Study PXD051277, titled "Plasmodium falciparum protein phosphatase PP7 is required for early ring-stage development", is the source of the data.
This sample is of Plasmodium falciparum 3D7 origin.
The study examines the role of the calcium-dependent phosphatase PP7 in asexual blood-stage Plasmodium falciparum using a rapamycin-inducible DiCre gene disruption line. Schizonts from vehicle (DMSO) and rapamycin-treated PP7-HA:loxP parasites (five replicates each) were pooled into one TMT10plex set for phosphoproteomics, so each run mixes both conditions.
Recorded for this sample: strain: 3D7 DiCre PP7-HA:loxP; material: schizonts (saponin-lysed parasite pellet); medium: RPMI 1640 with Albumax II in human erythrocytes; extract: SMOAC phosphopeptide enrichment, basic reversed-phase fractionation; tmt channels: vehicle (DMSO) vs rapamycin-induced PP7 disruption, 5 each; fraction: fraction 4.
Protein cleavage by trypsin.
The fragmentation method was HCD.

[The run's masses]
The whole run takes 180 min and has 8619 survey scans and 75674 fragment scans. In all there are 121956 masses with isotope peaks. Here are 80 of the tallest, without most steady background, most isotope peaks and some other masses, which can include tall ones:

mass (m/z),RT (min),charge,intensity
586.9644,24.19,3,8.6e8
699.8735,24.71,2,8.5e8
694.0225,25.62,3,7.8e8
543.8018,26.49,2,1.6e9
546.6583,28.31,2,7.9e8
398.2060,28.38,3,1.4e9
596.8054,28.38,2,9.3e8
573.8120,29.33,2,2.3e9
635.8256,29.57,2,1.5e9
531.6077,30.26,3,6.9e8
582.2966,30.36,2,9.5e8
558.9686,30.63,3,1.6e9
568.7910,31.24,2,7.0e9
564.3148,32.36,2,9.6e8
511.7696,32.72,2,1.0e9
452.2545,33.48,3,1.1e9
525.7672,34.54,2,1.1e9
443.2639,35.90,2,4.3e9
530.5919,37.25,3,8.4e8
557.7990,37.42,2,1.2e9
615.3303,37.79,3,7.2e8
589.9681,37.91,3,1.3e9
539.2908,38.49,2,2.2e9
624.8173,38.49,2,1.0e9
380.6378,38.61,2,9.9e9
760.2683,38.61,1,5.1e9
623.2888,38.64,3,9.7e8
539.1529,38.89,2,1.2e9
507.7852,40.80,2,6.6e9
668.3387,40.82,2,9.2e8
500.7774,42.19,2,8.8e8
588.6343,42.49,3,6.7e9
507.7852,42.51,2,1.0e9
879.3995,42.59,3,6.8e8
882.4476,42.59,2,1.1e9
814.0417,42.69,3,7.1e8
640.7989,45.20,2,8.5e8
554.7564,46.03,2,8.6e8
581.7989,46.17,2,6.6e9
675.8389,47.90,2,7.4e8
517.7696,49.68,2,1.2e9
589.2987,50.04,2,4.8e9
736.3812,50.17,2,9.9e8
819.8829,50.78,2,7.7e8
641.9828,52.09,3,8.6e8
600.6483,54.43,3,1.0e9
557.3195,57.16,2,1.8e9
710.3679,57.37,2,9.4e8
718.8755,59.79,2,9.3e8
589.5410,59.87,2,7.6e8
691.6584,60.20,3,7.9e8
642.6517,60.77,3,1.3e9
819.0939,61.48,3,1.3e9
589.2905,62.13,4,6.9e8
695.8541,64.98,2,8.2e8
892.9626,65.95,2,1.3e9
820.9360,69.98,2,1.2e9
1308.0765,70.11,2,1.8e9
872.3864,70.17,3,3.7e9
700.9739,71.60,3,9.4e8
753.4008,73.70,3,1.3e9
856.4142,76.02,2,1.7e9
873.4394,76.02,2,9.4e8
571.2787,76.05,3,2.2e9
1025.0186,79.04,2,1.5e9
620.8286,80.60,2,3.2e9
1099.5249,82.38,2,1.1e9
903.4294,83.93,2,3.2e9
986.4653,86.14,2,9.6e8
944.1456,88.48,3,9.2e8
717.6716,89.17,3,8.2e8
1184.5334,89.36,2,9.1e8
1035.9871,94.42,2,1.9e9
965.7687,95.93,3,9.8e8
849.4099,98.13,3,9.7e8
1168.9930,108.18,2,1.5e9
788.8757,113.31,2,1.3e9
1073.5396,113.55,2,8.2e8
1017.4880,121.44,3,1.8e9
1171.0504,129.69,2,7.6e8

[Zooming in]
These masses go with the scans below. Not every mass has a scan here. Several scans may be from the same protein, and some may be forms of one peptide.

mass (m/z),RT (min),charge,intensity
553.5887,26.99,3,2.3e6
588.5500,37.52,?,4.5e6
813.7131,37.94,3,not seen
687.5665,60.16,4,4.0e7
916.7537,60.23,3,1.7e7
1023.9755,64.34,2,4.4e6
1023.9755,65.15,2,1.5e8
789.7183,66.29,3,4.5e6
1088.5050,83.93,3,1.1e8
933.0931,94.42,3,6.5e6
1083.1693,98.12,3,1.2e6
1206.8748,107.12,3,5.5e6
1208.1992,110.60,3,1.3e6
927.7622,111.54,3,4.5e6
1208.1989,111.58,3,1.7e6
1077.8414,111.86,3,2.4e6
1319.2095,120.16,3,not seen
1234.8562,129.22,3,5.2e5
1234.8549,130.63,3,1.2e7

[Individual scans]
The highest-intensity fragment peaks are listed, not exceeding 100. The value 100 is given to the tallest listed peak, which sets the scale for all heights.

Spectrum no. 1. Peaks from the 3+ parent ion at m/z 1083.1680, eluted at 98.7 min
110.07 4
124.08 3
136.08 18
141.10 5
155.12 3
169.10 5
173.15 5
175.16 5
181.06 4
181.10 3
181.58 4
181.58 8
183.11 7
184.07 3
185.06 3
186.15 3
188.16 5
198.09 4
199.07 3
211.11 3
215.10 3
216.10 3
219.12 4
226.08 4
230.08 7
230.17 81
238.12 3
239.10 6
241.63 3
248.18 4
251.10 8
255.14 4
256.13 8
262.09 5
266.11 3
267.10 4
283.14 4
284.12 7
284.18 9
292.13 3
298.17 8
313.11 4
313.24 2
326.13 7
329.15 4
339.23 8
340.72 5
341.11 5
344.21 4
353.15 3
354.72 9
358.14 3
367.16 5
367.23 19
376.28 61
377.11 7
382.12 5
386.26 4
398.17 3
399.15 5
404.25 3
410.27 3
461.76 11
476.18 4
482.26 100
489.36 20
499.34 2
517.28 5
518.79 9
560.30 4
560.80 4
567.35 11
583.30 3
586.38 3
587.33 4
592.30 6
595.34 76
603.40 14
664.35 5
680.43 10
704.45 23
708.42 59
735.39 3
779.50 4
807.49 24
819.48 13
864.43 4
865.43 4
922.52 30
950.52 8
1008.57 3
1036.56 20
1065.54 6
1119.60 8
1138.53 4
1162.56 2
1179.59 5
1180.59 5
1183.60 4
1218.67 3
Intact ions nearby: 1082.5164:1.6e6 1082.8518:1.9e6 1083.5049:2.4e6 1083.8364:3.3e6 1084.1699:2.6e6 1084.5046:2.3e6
Ranking:
#1 [TMT6plex]-HDIIVDNM[Oxidation]VNS[Phospho]VDYQNDMDTNIK[TMT6plex], medium, 65%
#2 [TMT6plex]-HDIIVDNM[Oxidation]VNSVDY[Phospho]QNDMDTNIK[TMT6plex], very low, 30%
These differ only in where the modification sits.
Fragment ions (top candidate): Imm-H (110.07), Imm-Y (136.08), int TN-H2O (198.09), int VD (215.10), int TN (216.10), int DN (230.08), whole tag (230.17), b2++ (241.63), int NM[Oxidation] (262.09), int YQ (292.13), b3++ (298.17), int VDN (329.15), a1 (339.23), y4-NH3++ (344.21), b4++ (354.72), int QND (358.14), b1 (367.23), y1 (376.28), int DNM[Oxidation] (377.11), b5++ (404.25), b6++ (461.76), int VDNM[Oxidation] (476.18), b2 (482.26), y2 (489.36), b7++ (518.79), a3 (567.35), b8-H2O++ (583.30), y3-NH3 (586.38), b8++ (592.30), b3 (595.34), y3 (603.40), a4 (680.43), y4 (704.45), b4 (708.42), a5 (779.50), b5 (807.49), y5 (819.48), b6 (922.52), y6 (950.52), a7 (1008.57), b7 (1036.56), y7 (1065.54), b8-CH4SO (1119.60), y8-NH3 (1162.56), y8 (1179.59), y8 isotope (1180.59), b8 (1183.60), b9-CH4SO (1218.67)

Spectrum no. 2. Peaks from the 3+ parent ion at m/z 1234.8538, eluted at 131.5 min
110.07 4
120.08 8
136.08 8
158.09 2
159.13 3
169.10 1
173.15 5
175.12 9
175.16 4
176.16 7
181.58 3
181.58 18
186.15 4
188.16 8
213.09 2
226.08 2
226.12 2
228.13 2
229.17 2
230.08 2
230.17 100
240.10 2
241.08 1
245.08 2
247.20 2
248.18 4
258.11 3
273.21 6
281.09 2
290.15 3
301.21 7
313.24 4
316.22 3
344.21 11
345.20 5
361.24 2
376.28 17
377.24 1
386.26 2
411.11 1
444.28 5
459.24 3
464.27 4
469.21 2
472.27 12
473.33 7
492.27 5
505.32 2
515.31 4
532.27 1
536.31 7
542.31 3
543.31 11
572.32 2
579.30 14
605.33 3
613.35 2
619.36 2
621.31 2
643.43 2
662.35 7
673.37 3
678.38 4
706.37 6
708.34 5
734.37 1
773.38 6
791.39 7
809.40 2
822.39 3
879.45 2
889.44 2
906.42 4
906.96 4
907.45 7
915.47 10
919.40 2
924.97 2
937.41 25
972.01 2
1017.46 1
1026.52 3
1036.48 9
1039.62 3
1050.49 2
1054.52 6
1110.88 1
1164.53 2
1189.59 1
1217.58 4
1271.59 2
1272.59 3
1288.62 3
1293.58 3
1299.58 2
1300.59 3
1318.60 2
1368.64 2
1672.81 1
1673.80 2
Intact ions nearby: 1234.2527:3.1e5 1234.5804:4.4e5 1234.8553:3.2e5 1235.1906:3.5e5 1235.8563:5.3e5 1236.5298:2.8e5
Ranking:
#1 [TMT6plex]-NQAYSNFYAK[TMT6plex]S[Phospho]DLPS[Phospho]S[Phospho]NIDEGS[Phospho]C[Carbamidomethyl]K[TMT6plex], high, 98%
Fragment ions: Imm-F (120.08), Imm-Y (136.08), whole tag (230.17), a1 (316.22), b1 (344.21), y1 (376.28), a2 (444.28), b2 (472.27), a3 (515.31), y2 (536.31), b3 (543.31), y3-H3PO4 (605.33), y4-H3PO4 (662.35), a4 (678.38), b4 (706.37), y5-H3PO4 (791.39), a6 (879.45), b6-H2O (889.44), y6-H3PO4 (906.42), b6 (907.45), b12-H3PO4++ (915.47), b13-H3PO4++ (972.01), a7 (1026.52), b7 (1054.52), a8 (1189.59), b8 (1217.58), b9-NH3 (1271.59), b9-NH3 isotope (1272.59), b9 (1288.62)

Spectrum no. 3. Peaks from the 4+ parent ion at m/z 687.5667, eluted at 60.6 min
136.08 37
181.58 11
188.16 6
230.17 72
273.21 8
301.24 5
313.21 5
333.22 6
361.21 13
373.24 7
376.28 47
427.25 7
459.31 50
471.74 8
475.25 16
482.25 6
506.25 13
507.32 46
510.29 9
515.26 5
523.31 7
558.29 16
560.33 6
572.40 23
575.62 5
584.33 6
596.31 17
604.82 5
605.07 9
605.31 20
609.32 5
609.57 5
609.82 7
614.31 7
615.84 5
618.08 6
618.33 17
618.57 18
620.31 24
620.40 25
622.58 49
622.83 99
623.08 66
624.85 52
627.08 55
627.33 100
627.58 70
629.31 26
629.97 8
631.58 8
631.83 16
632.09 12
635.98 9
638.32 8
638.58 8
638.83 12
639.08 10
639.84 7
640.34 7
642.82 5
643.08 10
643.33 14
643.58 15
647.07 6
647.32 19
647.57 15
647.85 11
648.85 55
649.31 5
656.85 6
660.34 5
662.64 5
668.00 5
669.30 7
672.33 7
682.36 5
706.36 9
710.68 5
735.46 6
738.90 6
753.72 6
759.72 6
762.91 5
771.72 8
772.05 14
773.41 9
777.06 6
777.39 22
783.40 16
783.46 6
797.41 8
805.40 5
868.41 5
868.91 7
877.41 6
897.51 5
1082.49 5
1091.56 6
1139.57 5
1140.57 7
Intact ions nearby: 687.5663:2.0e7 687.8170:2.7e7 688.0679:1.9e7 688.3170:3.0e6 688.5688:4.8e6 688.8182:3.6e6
Ranking:
#1 [TMT6plex]-MNT[Phospho]NNRS[Phospho]IDERNNYLM[Oxidation]K[TMT6plex], medium, 65%
#2 [TMT6plex]-M[Oxidation]NT[Phospho]NNRS[Phospho]IDERNNYLMK[TMT6plex], very low, 25%
These differ only in where the modification sits.
Fragment ions (top candidate): Imm-Y (136.08), whole tag (230.17), a1 (333.22), b1 (361.21), y1 (376.28), y2-CH4SO (459.31), b6-H3PO4++ (471.74), b2 (475.25), y2 (523.31), b3-H3PO4 (558.29), y3-CH4SO (572.40), y8-CH4SO++ (624.85), y8++ (656.85), b9-H3PO4++ (669.30), b4-H3PO4 (672.33), y4-CH4SO (735.46)

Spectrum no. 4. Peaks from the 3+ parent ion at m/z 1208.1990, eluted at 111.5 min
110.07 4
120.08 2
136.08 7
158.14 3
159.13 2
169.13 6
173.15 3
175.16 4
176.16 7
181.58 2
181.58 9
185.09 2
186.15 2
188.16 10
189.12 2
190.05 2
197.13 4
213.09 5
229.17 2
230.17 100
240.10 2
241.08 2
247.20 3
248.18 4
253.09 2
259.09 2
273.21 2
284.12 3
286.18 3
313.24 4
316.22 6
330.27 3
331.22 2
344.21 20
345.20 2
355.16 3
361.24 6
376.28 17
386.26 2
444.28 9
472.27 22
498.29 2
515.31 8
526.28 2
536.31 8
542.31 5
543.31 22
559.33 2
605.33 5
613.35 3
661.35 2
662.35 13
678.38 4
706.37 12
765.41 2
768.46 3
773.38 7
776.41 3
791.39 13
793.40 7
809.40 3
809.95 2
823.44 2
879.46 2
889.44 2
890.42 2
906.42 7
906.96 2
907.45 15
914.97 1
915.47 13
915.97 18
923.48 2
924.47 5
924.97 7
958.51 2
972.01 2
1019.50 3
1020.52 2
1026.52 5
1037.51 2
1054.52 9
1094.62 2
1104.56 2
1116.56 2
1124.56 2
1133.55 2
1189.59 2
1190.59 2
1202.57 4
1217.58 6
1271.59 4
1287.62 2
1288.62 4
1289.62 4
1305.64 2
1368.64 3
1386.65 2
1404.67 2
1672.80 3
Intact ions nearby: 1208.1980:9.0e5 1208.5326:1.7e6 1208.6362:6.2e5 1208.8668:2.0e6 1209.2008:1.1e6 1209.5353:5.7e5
Relative to scan 2, the neutral mass is about 79.96 Da lighter. The peaks in common include that scan's b3, b4, b6, b7, b8, b9, y1 and y2.
Ranking:
#1 [TMT6plex]-NQAYSNFYAK[TMT6plex]S[Phospho]DLPSS[Phospho]NIDEGS[Phospho]C[Carbamidomethyl]K[TMT6plex], low, 60%
#2 [TMT6plex]-NQAYSNFYAK[TMT6plex]S[Phospho]DLPS[Phospho]SNIDEGS[Phospho]C[Carbamidomethyl]K[TMT6plex], very low, 35%
These differ only in where the modification sits.
Fragment ions (top candidate): Imm-F (120.08), Imm-Y (136.08), int PS (185.09), whole tag (230.17), a1 (316.22), b1 (344.21), y1 (376.28), a2 (444.28), b2 (472.27), a3 (515.31), b3-NH3 (526.28), y2 (536.31), b3 (543.31), y3-H3PO4 (605.33), y4-H3PO4 (662.35), a4 (678.38), b4 (706.37), a5 (765.41), y5-H3PO4 (791.39), b5 (793.40), b10++ (823.44), b6-H2O (889.44), b6-NH3 (890.42), y6-H3PO4 (906.42), b6 (907.45), b12-H3PO4++ (915.47), b12-H3PO4++ isotope (915.97), b13-H3PO4++ (972.01), y7-H3PO4 (1019.50), a7 (1026.52), b7 (1054.52), y8-H3PO4 (1133.55), a8 (1189.59), a8 isotope (1190.59), b8 (1217.58), b9-NH3 (1271.59), b9 (1288.62), b9 isotope (1289.62)

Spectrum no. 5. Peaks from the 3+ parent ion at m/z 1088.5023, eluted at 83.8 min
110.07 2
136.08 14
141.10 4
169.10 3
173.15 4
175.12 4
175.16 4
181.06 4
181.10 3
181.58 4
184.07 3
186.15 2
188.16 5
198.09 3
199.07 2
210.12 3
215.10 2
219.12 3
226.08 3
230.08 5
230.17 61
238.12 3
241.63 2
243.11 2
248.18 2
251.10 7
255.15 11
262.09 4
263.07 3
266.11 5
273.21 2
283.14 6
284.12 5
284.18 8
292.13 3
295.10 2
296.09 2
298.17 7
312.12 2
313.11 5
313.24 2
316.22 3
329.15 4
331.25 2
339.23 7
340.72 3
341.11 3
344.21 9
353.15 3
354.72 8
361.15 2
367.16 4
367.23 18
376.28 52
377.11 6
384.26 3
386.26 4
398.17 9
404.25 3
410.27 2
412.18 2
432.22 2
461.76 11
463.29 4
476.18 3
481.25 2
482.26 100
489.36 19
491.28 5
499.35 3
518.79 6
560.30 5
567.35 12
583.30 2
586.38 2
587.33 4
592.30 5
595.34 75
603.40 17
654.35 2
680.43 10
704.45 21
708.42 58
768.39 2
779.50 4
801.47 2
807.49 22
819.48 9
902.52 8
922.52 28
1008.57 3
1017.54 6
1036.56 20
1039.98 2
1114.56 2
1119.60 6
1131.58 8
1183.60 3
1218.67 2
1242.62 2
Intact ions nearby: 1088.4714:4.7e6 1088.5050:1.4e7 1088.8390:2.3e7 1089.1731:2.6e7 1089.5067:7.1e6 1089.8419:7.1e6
Ranking:
#1 [TMT6plex]-HDIIVDNM[Oxidation]VNSVDY[Phospho]QNDM[Oxidation]DTNIK[TMT6plex], low, 55%
#2 [TMT6plex]-HDIIVDNM[Oxidation]VNS[Phospho]VDYQNDM[Oxidation]DTNIK[TMT6plex], low, 40%
These differ only in where the modification sits.
Fragment ions (top candidate): Imm-H (110.07), Imm-Y (136.08), int VD (215.10), int DN (230.08), whole tag (230.17), b2++ (241.63), int QN (243.11), int NM[Oxidation] (262.09), int DM[Oxidation] (263.07), b3++ (298.17), int VDN (329.15), a1 (339.23), y4-NH3++ (344.21), b4++ (354.72), int NM[Oxidation]V (361.15), b1 (367.23), y1 (376.28), int DNM[Oxidation] (377.11), b5++ (404.25), b6++ (461.76), int VDNM[Oxidation] (476.18), b2 (482.26), y2 (489.36), b7++ (518.79), a3 (567.35), b8-H2O++ (583.30), y3-NH3 (586.38), b8++ (592.30), b3 (595.34), y3 (603.40), a4 (680.43), y4 (704.45), b4 (708.42), a5 (779.50), y5-H2O (801.47), b5 (807.49), y5 (819.48), y6-CH4SO (902.52), b6 (922.52), a7 (1008.57), y7-CH4SO (1017.54), b7 (1036.56), b8-CH4SO (1119.60), y8-CH4SO (1131.58), b8 (1183.60), b9-CH4SO (1218.67)

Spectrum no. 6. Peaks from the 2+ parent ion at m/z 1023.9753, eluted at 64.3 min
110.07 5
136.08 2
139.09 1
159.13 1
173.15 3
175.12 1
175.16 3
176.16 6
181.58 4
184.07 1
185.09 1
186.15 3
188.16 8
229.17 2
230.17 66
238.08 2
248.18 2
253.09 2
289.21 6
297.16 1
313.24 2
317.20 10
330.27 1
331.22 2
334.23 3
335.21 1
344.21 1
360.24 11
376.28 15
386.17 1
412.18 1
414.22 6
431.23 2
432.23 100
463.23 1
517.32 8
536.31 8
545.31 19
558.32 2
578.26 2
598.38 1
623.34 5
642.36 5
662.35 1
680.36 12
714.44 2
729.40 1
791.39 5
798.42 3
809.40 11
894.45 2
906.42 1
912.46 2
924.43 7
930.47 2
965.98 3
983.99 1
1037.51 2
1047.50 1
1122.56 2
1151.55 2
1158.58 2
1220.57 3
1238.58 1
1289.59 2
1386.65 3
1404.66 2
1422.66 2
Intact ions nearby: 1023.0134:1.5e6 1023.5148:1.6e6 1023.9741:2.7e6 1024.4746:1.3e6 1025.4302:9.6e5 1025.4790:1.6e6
Ranking:
#1 [TMT6plex]-SDLPSS[Phospho]NIDEGSC[Carbamidomethyl]K[TMT6plex], fairly high, 90%
#2 [TMT6plex]-SDLPS[Phospho]SNIDEGSC[Carbamidomethyl]K[TMT6plex], very low, 10%
These differ only in where the modification sits.
Fragment ions (top candidate): int PS (185.09), whole tag (230.17), a1 (289.21), b1 (317.20), y1 (376.28), b2-H2O (414.22), b2 (432.23), a3 (517.32), y2 (536.31), b3 (545.31), y3 (623.34), b4 (642.36), y4-H2O (662.35), y4 (680.36), b5 (729.40), y5-H2O (791.39), b6-H3PO4 (798.42), y5 (809.40), y6-H2O (906.42), b7-H3PO4 (912.46), y6 (924.43), y7 (1037.51), y8 (1151.55), y9-H3PO4 (1220.57), y11-H3PO4 (1404.66)

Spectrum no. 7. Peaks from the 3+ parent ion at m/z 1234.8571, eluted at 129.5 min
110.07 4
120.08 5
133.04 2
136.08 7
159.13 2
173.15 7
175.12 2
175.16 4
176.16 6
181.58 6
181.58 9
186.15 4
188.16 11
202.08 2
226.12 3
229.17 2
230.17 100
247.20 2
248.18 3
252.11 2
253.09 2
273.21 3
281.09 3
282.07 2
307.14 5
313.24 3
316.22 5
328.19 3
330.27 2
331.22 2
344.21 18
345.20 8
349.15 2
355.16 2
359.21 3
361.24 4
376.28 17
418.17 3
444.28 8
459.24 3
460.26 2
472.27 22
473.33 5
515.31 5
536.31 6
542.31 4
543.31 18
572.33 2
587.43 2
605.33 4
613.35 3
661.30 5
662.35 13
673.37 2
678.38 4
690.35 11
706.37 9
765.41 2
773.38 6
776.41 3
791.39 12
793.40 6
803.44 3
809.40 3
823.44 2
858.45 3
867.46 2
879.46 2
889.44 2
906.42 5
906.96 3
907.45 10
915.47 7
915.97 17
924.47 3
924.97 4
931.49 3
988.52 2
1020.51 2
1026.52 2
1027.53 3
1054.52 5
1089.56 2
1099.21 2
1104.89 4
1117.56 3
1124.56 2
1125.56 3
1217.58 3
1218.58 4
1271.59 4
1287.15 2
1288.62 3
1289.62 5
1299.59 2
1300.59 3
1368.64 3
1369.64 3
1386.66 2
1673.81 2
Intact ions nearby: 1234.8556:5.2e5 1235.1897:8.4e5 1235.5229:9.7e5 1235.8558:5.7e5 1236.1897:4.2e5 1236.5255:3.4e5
Same precursor as scan 2, but 2 min earlier. Shared peaks include scan 2's b3, b4, b6, b7, b8, b9, y1 and y2.
Ranking:
#1 [TMT6plex]-NQAYSNFYAK[TMT6plex]S[Phospho]DLPS[Phospho]S[Phospho]NIDEGS[Phospho]C[Carbamidomethyl]K[TMT6plex], fairly high, 95%
Fragment ions: Imm-F (120.08), Imm-C(cam) (133.04), Imm-Y (136.08), whole tag (230.17), a1 (316.22), b1 (344.21), int SNF (349.15), y1 (376.28), a2 (444.28), b2 (472.27), a3 (515.31), y2 (536.31), b3 (543.31), y3-H3PO4 (605.33), y4-H3PO4 (662.35), a4 (678.38), b4 (706.37), a5 (765.41), y5-H3PO4 (791.39), b5 (793.40), b10++ (823.44), a6 (879.46), b6-H2O (889.44), y6-H3PO4 (906.42), b6 (907.45), b12-H3PO4++ (915.47), a7 (1026.52), a7 isotope (1027.53), b7 (1054.52), b8 (1217.58), b8 isotope (1218.58), b9-NH3 (1271.59), b9 (1288.62), b9 isotope (1289.62)

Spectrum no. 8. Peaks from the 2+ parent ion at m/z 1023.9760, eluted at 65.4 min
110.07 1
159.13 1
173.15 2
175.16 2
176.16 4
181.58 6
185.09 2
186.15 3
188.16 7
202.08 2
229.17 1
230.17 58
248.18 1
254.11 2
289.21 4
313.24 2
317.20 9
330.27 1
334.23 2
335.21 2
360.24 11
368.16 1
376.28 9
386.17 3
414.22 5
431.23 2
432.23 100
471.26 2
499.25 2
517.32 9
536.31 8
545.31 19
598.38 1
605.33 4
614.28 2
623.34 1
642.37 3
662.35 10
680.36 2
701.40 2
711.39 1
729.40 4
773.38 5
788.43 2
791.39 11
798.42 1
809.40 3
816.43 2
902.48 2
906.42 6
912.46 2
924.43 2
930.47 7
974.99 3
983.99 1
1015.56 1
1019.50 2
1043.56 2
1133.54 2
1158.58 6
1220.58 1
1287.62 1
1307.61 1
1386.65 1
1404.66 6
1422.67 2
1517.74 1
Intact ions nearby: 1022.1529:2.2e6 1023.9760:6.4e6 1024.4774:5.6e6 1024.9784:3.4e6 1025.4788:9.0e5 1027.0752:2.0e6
Same precursor as scan 6. A modification may sit on another residue here, which would move the fragments between the two sites. Shared peaks include scan 6's b1, b2, b3, b4, b5, y1 and y2.
Ranking:
#1 [TMT6plex]-SDLPSSNIDEGS[Phospho]C[Carbamidomethyl]K[TMT6plex], high, 99%
Fragment ions: int PS (185.09), int SN (202.08), whole tag (230.17), a1 (289.21), b1 (317.20), y1 (376.28), int PSSN (386.17), b2-H2O (414.22), b2 (432.23), int PSSNI (499.25), a3 (517.32), y2 (536.31), b3 (545.31), y3-H3PO4 (605.33), int PSSNID (614.28), b4 (642.37), y4-H3PO4 (662.35), a5 (701.40), b5-H2O (711.39), b5 (729.40), a6 (788.43), y5-H3PO4 (791.39), b6-H2O (798.42), b6 (816.43), a7 (902.48), y6-H3PO4 (906.42), b7-H2O (912.46), b7 (930.47), prec-H3PO4++ (974.99), a8 (1015.56), y7-H3PO4 (1019.50), b8 (1043.56), y8-H3PO4 (1133.54), b9 (1158.58), y9-H3PO4 (1220.58), b10 (1287.62), y10-H3PO4 (1307.61), y11-H3PO4 (1404.66), y12-H3PO4 (1517.74)

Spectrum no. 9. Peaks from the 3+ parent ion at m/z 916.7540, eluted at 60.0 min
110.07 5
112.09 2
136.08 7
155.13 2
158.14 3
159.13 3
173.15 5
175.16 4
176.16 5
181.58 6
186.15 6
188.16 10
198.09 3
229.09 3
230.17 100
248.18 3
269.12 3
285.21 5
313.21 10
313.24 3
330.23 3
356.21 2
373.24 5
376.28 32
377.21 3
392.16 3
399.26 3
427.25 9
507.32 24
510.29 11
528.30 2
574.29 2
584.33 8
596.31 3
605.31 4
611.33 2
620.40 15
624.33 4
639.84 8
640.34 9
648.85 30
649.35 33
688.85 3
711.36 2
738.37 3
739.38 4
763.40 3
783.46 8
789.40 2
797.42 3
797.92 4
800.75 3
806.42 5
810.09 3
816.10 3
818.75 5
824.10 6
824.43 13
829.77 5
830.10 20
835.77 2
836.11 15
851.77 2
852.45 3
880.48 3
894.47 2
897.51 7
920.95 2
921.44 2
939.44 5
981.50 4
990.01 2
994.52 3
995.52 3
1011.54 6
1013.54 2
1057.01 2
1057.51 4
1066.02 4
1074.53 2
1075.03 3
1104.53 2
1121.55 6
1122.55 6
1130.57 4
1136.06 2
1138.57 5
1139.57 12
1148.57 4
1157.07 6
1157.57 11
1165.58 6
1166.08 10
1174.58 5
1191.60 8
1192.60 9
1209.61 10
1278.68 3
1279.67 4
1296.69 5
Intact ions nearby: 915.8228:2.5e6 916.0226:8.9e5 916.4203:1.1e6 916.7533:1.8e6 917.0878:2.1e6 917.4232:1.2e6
Ranking:
#1 [TMT6plex]-M[Oxidation]NT[Phospho]NNRS[Phospho]IDERNNYLMK[TMT6plex] selected as M+1, high, 98%
Fragment ions: Imm-R-NH3 (112.09), Imm-Y (136.08), whole tag (230.17), y1 (376.28), b1 (377.21), int NNY (392.16), b2-CH4SO (427.25), y2 (507.32), b3-H3PO4 (574.29), y7++ (584.33), y3 (620.40), y8-H2O++ (639.84), y8-H2O++ isotope (640.34), y8++ (648.85), y8++ isotope (649.35), y4 (783.46), y11-H3PO4++ (797.42), y11-H3PO4++ isotope (797.92), y5-NH3 (880.48), y5 (897.51), y6-NH3 (994.52), y6-NH3 isotope (995.52), y6 (1011.54), y8-H2O (1278.68), y8-NH3 (1279.67), y8 (1296.69)

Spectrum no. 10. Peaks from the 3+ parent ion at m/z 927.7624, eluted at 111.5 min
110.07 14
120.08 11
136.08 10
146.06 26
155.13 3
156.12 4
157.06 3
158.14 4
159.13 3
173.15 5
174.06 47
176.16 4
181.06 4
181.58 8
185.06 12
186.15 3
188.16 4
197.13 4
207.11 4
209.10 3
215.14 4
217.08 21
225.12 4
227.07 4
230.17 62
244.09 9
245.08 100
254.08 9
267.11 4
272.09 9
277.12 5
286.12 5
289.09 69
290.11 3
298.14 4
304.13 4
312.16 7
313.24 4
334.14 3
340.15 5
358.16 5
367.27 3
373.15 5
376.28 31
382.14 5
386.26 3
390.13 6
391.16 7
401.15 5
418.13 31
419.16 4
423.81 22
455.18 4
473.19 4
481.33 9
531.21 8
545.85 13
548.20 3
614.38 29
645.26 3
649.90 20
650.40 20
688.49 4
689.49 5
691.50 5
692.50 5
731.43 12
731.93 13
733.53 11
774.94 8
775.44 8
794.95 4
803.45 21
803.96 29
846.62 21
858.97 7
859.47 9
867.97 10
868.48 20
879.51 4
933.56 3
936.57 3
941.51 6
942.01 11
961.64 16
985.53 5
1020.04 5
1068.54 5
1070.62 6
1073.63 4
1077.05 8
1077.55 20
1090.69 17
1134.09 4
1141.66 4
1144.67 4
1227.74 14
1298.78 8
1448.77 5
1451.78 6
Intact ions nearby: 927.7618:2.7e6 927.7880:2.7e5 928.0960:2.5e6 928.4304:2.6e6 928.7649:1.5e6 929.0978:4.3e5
Ranking:
#1 [Acetyl]-MDELDSS[Phospho]FEGSYAHEDLK[TMT6plex]K[TMT6plex], low, 60%
#2 [Acetyl]-MDELDS[Phospho]SFEGSYAHEDLK[TMT6plex]K[TMT6plex], low, 40%
These differ only in where the modification sits.
Fragment ions (top candidate): Imm-H (110.07), Imm-F (120.08), Imm-Y (136.08), a1 (146.06), b1 (174.06), int AH (209.10), int DE-CO (217.08), int DE-H2O (227.07), whole tag (230.17), int DE (245.08), int HE (267.11), int FE (277.12), b2 (289.09), int FEG (334.14), int DEL-H2O (340.15), int DEL (358.16), y2++ (367.27), y1 (376.28), int HED (382.14), a3 (390.13), b3 (418.13), y3++ (423.81), int DELD (473.19), y4++ (481.33), b4 (531.21), y5++ (545.85), y6++ (614.38), y7++ (649.90), y7++ isotope (650.40), y8++ (731.43), y8++ isotope (731.93), y2 (733.53), y9++ (774.94), y9++ isotope (775.44), y10++ (803.45), y10++ isotope (803.96), y3 (846.62), y11-H2O++ (858.97), y11-H2O++ isotope (859.47), y11++ (867.97), y11++ isotope (868.48), y12++ (941.51), y12++ isotope (942.01), y4 (961.64), y15-H3PO4++ (1077.05), y15-H3PO4++ isotope (1077.55), y5 (1090.69), y6 (1227.74), y7 (1298.78)

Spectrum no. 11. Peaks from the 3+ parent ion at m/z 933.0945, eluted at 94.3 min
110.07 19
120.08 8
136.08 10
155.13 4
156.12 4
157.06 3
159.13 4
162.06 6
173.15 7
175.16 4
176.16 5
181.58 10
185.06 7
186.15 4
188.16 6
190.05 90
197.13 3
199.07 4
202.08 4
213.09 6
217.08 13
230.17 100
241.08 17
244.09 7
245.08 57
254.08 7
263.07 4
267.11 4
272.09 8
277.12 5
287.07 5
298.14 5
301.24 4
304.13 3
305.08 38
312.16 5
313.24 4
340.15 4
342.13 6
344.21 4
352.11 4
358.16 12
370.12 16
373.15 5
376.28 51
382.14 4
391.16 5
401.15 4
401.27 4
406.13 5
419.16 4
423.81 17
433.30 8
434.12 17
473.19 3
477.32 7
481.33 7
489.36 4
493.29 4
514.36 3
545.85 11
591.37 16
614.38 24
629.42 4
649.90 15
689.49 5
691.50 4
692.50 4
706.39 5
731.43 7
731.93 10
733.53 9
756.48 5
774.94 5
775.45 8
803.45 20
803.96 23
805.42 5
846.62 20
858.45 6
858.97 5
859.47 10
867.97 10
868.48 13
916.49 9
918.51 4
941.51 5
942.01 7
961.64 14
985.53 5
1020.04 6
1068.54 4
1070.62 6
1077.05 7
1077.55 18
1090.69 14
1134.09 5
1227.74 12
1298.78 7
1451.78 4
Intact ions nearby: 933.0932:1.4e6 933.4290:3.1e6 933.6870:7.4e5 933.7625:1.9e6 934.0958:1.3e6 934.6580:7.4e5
Ranking:
#1 [Acetyl]-M[Oxidation]DELDSS[Phospho]FEGSYAHEDLK[TMT6plex]K[TMT6plex], low, 50%
#2 [Acetyl]-M[Oxidation]DELDS[Phospho]SFEGSYAHEDLK[TMT6plex]K[TMT6plex], low, 50%
These differ only in where the modification sits.
Fragment ions (top candidate): Imm-H (110.07), Imm-F (120.08), Imm-Y (136.08), a1 (162.06), b1 (190.05), int DE-CO (217.08), whole tag (230.17), b2-CH4SO (241.08), int DE (245.08), int HE (267.11), int FE (277.12), b2-H2O (287.07), b2 (305.08), int DEL-H2O (340.15), int DEL (358.16), b3-CH4SO (370.12), y1 (376.28), int HED (382.14), a3 (406.13), y3++ (423.81), b3 (434.12), int DELD (473.19), y4++ (481.33), y5++ (545.85), y6++ (614.38), y7++ (649.90), y8++ (731.43), y8++ isotope (731.93), y2 (733.53), y9++ (774.94), y9++ isotope (775.45), y10++ (803.45), y10++ isotope (803.96), y3 (846.62), y11-H2O++ (858.97), y11-NH3++ (859.47), y11++ (867.97), y11++ isotope (868.48), y12++ (941.51), y12++ isotope (942.01), y4 (961.64), y15-H3PO4++ (1077.05), y15-H3PO4++ isotope (1077.55), y5 (1090.69), y6 (1227.74), y7 (1298.78)

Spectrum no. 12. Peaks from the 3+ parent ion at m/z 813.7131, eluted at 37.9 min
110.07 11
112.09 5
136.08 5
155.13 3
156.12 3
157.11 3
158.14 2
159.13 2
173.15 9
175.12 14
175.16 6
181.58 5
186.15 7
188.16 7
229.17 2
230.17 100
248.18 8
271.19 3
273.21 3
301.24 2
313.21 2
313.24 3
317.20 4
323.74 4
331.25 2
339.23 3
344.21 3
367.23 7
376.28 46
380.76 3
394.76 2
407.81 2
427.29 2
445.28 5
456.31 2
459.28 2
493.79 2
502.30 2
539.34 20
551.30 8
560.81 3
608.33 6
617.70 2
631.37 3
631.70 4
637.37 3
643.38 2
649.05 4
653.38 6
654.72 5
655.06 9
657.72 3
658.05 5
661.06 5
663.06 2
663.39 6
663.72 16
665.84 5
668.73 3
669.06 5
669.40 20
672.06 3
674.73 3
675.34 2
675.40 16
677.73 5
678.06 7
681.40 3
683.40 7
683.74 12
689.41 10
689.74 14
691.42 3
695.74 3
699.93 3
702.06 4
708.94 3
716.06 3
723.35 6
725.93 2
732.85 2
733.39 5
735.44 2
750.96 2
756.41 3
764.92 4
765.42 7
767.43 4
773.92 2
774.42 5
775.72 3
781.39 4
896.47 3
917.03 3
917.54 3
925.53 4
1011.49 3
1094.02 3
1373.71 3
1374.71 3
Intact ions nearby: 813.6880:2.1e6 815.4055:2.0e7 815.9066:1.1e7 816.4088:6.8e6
Ranking: no confident match

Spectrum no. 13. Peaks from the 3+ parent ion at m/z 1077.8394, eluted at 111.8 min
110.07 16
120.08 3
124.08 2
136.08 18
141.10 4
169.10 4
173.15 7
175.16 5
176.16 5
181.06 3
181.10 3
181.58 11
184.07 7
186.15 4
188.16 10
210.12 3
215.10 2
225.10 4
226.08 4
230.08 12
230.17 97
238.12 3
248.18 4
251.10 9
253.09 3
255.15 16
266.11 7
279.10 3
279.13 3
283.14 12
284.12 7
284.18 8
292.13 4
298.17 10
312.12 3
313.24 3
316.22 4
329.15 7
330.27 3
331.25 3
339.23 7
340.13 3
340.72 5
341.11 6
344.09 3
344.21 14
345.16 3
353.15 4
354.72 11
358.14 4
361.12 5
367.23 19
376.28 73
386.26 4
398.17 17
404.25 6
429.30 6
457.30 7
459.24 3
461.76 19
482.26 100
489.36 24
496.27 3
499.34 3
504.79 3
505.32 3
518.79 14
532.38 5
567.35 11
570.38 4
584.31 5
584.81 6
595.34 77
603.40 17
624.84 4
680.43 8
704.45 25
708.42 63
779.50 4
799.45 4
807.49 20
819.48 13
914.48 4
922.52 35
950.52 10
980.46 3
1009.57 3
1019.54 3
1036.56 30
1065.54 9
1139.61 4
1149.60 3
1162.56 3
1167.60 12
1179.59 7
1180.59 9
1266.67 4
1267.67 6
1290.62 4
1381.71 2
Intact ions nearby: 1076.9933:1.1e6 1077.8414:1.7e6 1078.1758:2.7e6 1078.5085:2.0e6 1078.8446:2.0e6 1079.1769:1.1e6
Ranking:
#1 [TMT6plex]-HDIIVDNMVNS[Phospho]VDYQNDMDTNIK[TMT6plex], medium, 70%
#2 [TMT6plex]-HDIIVDNMVNSVDY[Phospho]QNDMDTNIK[TMT6plex], very low, 30%
These differ only in where the modification sits.
Fragment ions (top candidate): Imm-H (110.07), Imm-Y (136.08), int VD (215.10), int DN (230.08), whole tag (230.17), int DY-CO (251.10), int DY (279.10), int YQ (292.13), b3++ (298.17), int VDN (329.15), a1 (339.23), y4-NH3++ (344.21), int NMV (345.16), b4++ (354.72), int QND (358.14), int DNM (361.12), b1 (367.23), y1 (376.28), b5++ (404.25), b6++ (461.76), b2 (482.26), y2 (489.36), b7++ (518.79), a3 (567.35), b8++ (584.31), b8++ isotope (584.81), b3 (595.34), y3 (603.40), b9-H2O++ (624.84), a4 (680.43), y4 (704.45), b4 (708.42), a5 (779.50), b5 (807.49), y5 (819.48), b6 (922.52), y6 (950.52), b7-NH3 (1019.54), b7 (1036.56), y7 (1065.54), a8 (1139.61), b8-H2O (1149.60), y8-NH3 (1162.56), b8 (1167.60), y8 (1179.59), y8 isotope (1180.59), b9 (1266.67), b9 isotope (1267.67), y9-NH3 (1290.62)

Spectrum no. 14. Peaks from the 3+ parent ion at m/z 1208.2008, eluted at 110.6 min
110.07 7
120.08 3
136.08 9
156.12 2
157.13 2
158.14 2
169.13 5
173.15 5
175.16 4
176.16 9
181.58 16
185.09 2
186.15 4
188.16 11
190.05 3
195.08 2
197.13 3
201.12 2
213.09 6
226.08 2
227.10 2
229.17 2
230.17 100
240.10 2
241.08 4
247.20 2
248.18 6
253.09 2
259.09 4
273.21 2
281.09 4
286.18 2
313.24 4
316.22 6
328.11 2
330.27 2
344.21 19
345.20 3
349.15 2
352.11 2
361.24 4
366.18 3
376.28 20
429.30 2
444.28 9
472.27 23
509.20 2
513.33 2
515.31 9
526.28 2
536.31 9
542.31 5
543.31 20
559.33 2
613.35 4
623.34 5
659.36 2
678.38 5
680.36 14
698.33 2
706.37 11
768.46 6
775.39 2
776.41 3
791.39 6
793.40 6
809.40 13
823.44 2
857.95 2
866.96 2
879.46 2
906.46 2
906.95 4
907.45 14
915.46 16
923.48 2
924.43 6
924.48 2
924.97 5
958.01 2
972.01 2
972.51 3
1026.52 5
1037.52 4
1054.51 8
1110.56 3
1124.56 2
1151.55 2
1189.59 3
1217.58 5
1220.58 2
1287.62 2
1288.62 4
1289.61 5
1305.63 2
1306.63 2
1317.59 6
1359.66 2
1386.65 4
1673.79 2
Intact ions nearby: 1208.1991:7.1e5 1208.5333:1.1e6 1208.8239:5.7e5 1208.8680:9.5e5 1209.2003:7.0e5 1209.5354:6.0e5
Compared with scan 2, this peptide measures about 79.96 Da lighter. The peaks in common include that scan's b3, b4, b6, b7, b8, b9, y1 and y2.
Ranking:
#1 [TMT6plex]-NQAYSNFYAK[TMT6plex]S[Phospho]DLPS[Phospho]S[Phospho]NIDEGSC[Carbamidomethyl]K[TMT6plex], high, 98%
Fragment ions: Imm-F (120.08), Imm-Y (136.08), whole tag (230.17), a1 (316.22), b1 (344.21), int SNF (349.15), y1 (376.28), int AK[TMT6plex] (429.30), a2 (444.28), b2 (472.27), a3 (515.31), b3-NH3 (526.28), y2 (536.31), b3 (543.31), y3 (623.34), a4 (678.38), y4 (680.36), b4 (706.37), b5-H2O (775.39), y5-H2O (791.39), b5 (793.40), y5 (809.40), b10++ (823.44), b11-H3PO4++ (857.95), a6 (879.46), b6 (907.45), b12-H3PO4++ (915.46), y6 (924.43), b13-H3PO4++ (972.01), b13-H3PO4++ isotope (972.51), a7 (1026.52), y7 (1037.52), b7 (1054.51), y8 (1151.55), a8 (1189.59), b8 (1217.58), y9-H3PO4 (1220.58), b9 (1288.62)

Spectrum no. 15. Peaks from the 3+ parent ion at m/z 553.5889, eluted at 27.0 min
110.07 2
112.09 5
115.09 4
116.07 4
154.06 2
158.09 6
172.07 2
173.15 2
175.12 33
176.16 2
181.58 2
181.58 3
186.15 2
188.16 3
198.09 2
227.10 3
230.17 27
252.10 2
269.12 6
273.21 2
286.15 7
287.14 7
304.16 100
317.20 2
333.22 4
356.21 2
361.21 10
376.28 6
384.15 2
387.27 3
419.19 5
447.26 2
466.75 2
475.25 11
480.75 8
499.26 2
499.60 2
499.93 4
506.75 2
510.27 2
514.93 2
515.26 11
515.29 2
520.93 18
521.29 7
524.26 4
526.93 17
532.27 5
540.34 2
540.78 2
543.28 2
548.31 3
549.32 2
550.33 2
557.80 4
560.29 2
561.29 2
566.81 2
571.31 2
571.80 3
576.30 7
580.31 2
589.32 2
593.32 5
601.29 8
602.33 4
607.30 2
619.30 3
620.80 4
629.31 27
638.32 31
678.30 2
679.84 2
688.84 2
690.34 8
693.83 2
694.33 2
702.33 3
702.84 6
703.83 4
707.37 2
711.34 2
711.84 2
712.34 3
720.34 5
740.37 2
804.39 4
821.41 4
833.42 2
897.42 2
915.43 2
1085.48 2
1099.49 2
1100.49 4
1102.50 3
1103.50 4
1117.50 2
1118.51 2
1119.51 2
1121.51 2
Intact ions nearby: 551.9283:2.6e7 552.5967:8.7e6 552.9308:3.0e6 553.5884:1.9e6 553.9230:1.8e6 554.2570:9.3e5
Ranking:
#1 [TMT6plex]-MNTNNRS[Phospho]IDER, high, 99%
Fragment ions: Imm-R-NH3 (112.09), y1-NH3 (158.09), y1 (175.12), whole tag (230.17), y2-H2O (286.15), y2-NH3 (287.14), y2 (304.16), a1 (333.22), b1 (361.21), y3 (419.19), a2 (447.26), b2 (475.25), b6++ (480.75), b7-H3PO4++ (515.26), prec-H3PO4+++ (520.93), y4 (532.27), a3 (548.31), b8-H3PO4++ (571.80), b3 (576.30), y5-H3PO4 (601.29), b9-H3PO4++ (629.31), b9++ (678.30), b4 (690.34), b10-H3PO4++ (693.83), b10-H3PO4++ isotope (694.33), b5 (804.39)

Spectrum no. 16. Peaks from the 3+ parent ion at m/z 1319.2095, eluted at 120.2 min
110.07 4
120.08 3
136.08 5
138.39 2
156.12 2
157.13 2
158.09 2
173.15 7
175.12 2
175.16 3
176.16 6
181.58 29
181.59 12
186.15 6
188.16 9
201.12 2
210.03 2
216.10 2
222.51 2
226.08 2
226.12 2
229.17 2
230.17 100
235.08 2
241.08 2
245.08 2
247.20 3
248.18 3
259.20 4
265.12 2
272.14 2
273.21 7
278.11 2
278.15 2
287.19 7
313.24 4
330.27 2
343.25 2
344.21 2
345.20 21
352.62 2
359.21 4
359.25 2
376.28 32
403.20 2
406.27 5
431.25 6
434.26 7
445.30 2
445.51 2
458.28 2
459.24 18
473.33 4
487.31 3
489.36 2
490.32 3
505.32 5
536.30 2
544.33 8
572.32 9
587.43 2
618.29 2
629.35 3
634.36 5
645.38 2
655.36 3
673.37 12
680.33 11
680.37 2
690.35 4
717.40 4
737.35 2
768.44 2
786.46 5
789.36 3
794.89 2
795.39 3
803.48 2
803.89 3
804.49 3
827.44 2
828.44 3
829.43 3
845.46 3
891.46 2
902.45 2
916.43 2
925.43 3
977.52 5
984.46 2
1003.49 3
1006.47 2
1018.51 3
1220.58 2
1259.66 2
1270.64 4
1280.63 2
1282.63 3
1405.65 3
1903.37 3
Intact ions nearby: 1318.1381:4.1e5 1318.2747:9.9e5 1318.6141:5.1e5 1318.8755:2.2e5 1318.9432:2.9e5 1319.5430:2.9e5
Ranking: unknown

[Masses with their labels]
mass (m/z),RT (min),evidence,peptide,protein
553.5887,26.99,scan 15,[TMT6plex]-MNTNNRS[Phospho]IDER,Acyl-CoA synthetase (Q8I535)
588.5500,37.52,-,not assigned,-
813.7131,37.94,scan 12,not assigned,-
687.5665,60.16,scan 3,[TMT6plex]-MNT[Phospho]NNRS[Phospho]IDERNNYLM[Oxidation]K[TMT6plex] (site uncertain),Acyl-CoA synthetase (Q8I535)
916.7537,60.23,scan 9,[TMT6plex]-M[Oxidation]NT[Phospho]NNRS[Phospho]IDERNNYLMK[TMT6plex] selected as M+1,Acyl-CoA synthetase (Q8I535)
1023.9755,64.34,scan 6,[TMT6plex]-SDLPSS[Phospho]NIDEGSC[Carbamidomethyl]K[TMT6plex] (site uncertain),Uncharacterized protein (O77324)
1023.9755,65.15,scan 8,[TMT6plex]-SDLPSSNIDEGS[Phospho]C[Carbamidomethyl]K[TMT6plex],Uncharacterized protein (O77324)
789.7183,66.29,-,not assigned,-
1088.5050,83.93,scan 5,[TMT6plex]-HDIIVDNM[Oxidation]VNSVDY[Phospho]QNDM[Oxidation]DTNIK[TMT6plex] (site uncertain),Uncharacterized protein (O77324)
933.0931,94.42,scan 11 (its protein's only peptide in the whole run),[Acetyl]-M[Oxidation]DELDSS[Phospho]FEGSYAHEDLK[TMT6plex]K[TMT6plex] (site uncertain),ATP-dependent (S)-NAD(P)H-hydrate dehydratase (Q8IHS6) (rests on one peptide)
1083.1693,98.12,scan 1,[TMT6plex]-HDIIVDNM[Oxidation]VNS[Phospho]VDYQNDMDTNIK[TMT6plex] (site uncertain),Uncharacterized protein (O77324)
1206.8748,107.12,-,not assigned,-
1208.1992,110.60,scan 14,[TMT6plex]-NQAYSNFYAK[TMT6plex]S[Phospho]DLPS[Phospho]S[Phospho]NIDEGSC[Carbamidomethyl]K[TMT6plex],Uncharacterized protein (O77324)
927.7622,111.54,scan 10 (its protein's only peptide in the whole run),[Acetyl]-MDELDSS[Phospho]FEGSYAHEDLK[TMT6plex]K[TMT6plex] (site uncertain),ATP-dependent (S)-NAD(P)H-hydrate dehydratase (Q8IHS6) (rests on one peptide)
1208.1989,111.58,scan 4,[TMT6plex]-NQAYSNFYAK[TMT6plex]S[Phospho]DLPSS[Phospho]NIDEGS[Phospho]C[Carbamidomethyl]K[TMT6plex] (site uncertain),Uncharacterized protein (O77324)
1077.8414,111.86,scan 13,[TMT6plex]-HDIIVDNMVNS[Phospho]VDYQNDMDTNIK[TMT6plex] (site uncertain),Uncharacterized protein (O77324)
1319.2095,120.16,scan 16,not assigned,-
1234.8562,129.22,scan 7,[TMT6plex]-NQAYSNFYAK[TMT6plex]S[Phospho]DLPS[Phospho]S[Phospho]NIDEGS[Phospho]C[Carbamidomethyl]K[TMT6plex],Uncharacterized protein (O77324)
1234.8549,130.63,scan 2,[TMT6plex]-NQAYSNFYAK[TMT6plex]S[Phospho]DLPS[Phospho]S[Phospho]NIDEGS[Phospho]C[Carbamidomethyl]K[TMT6plex],Uncharacterized protein (O77324)

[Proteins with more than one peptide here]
- Scans 1, 2, 4, 5, 6, 7, 8, 13 and 14: 3 peptides of Uncharacterized protein (PF3D7_0308300, O77324). These scans cover residues 263-285 and 292-315 of its 337 residues.
- Scans 3, 9 and 15: 2 peptides of Acyl-CoA synthetase (PF3D7_1238800, Q8I535). These scans cover residues 333-349 of its 792 residues.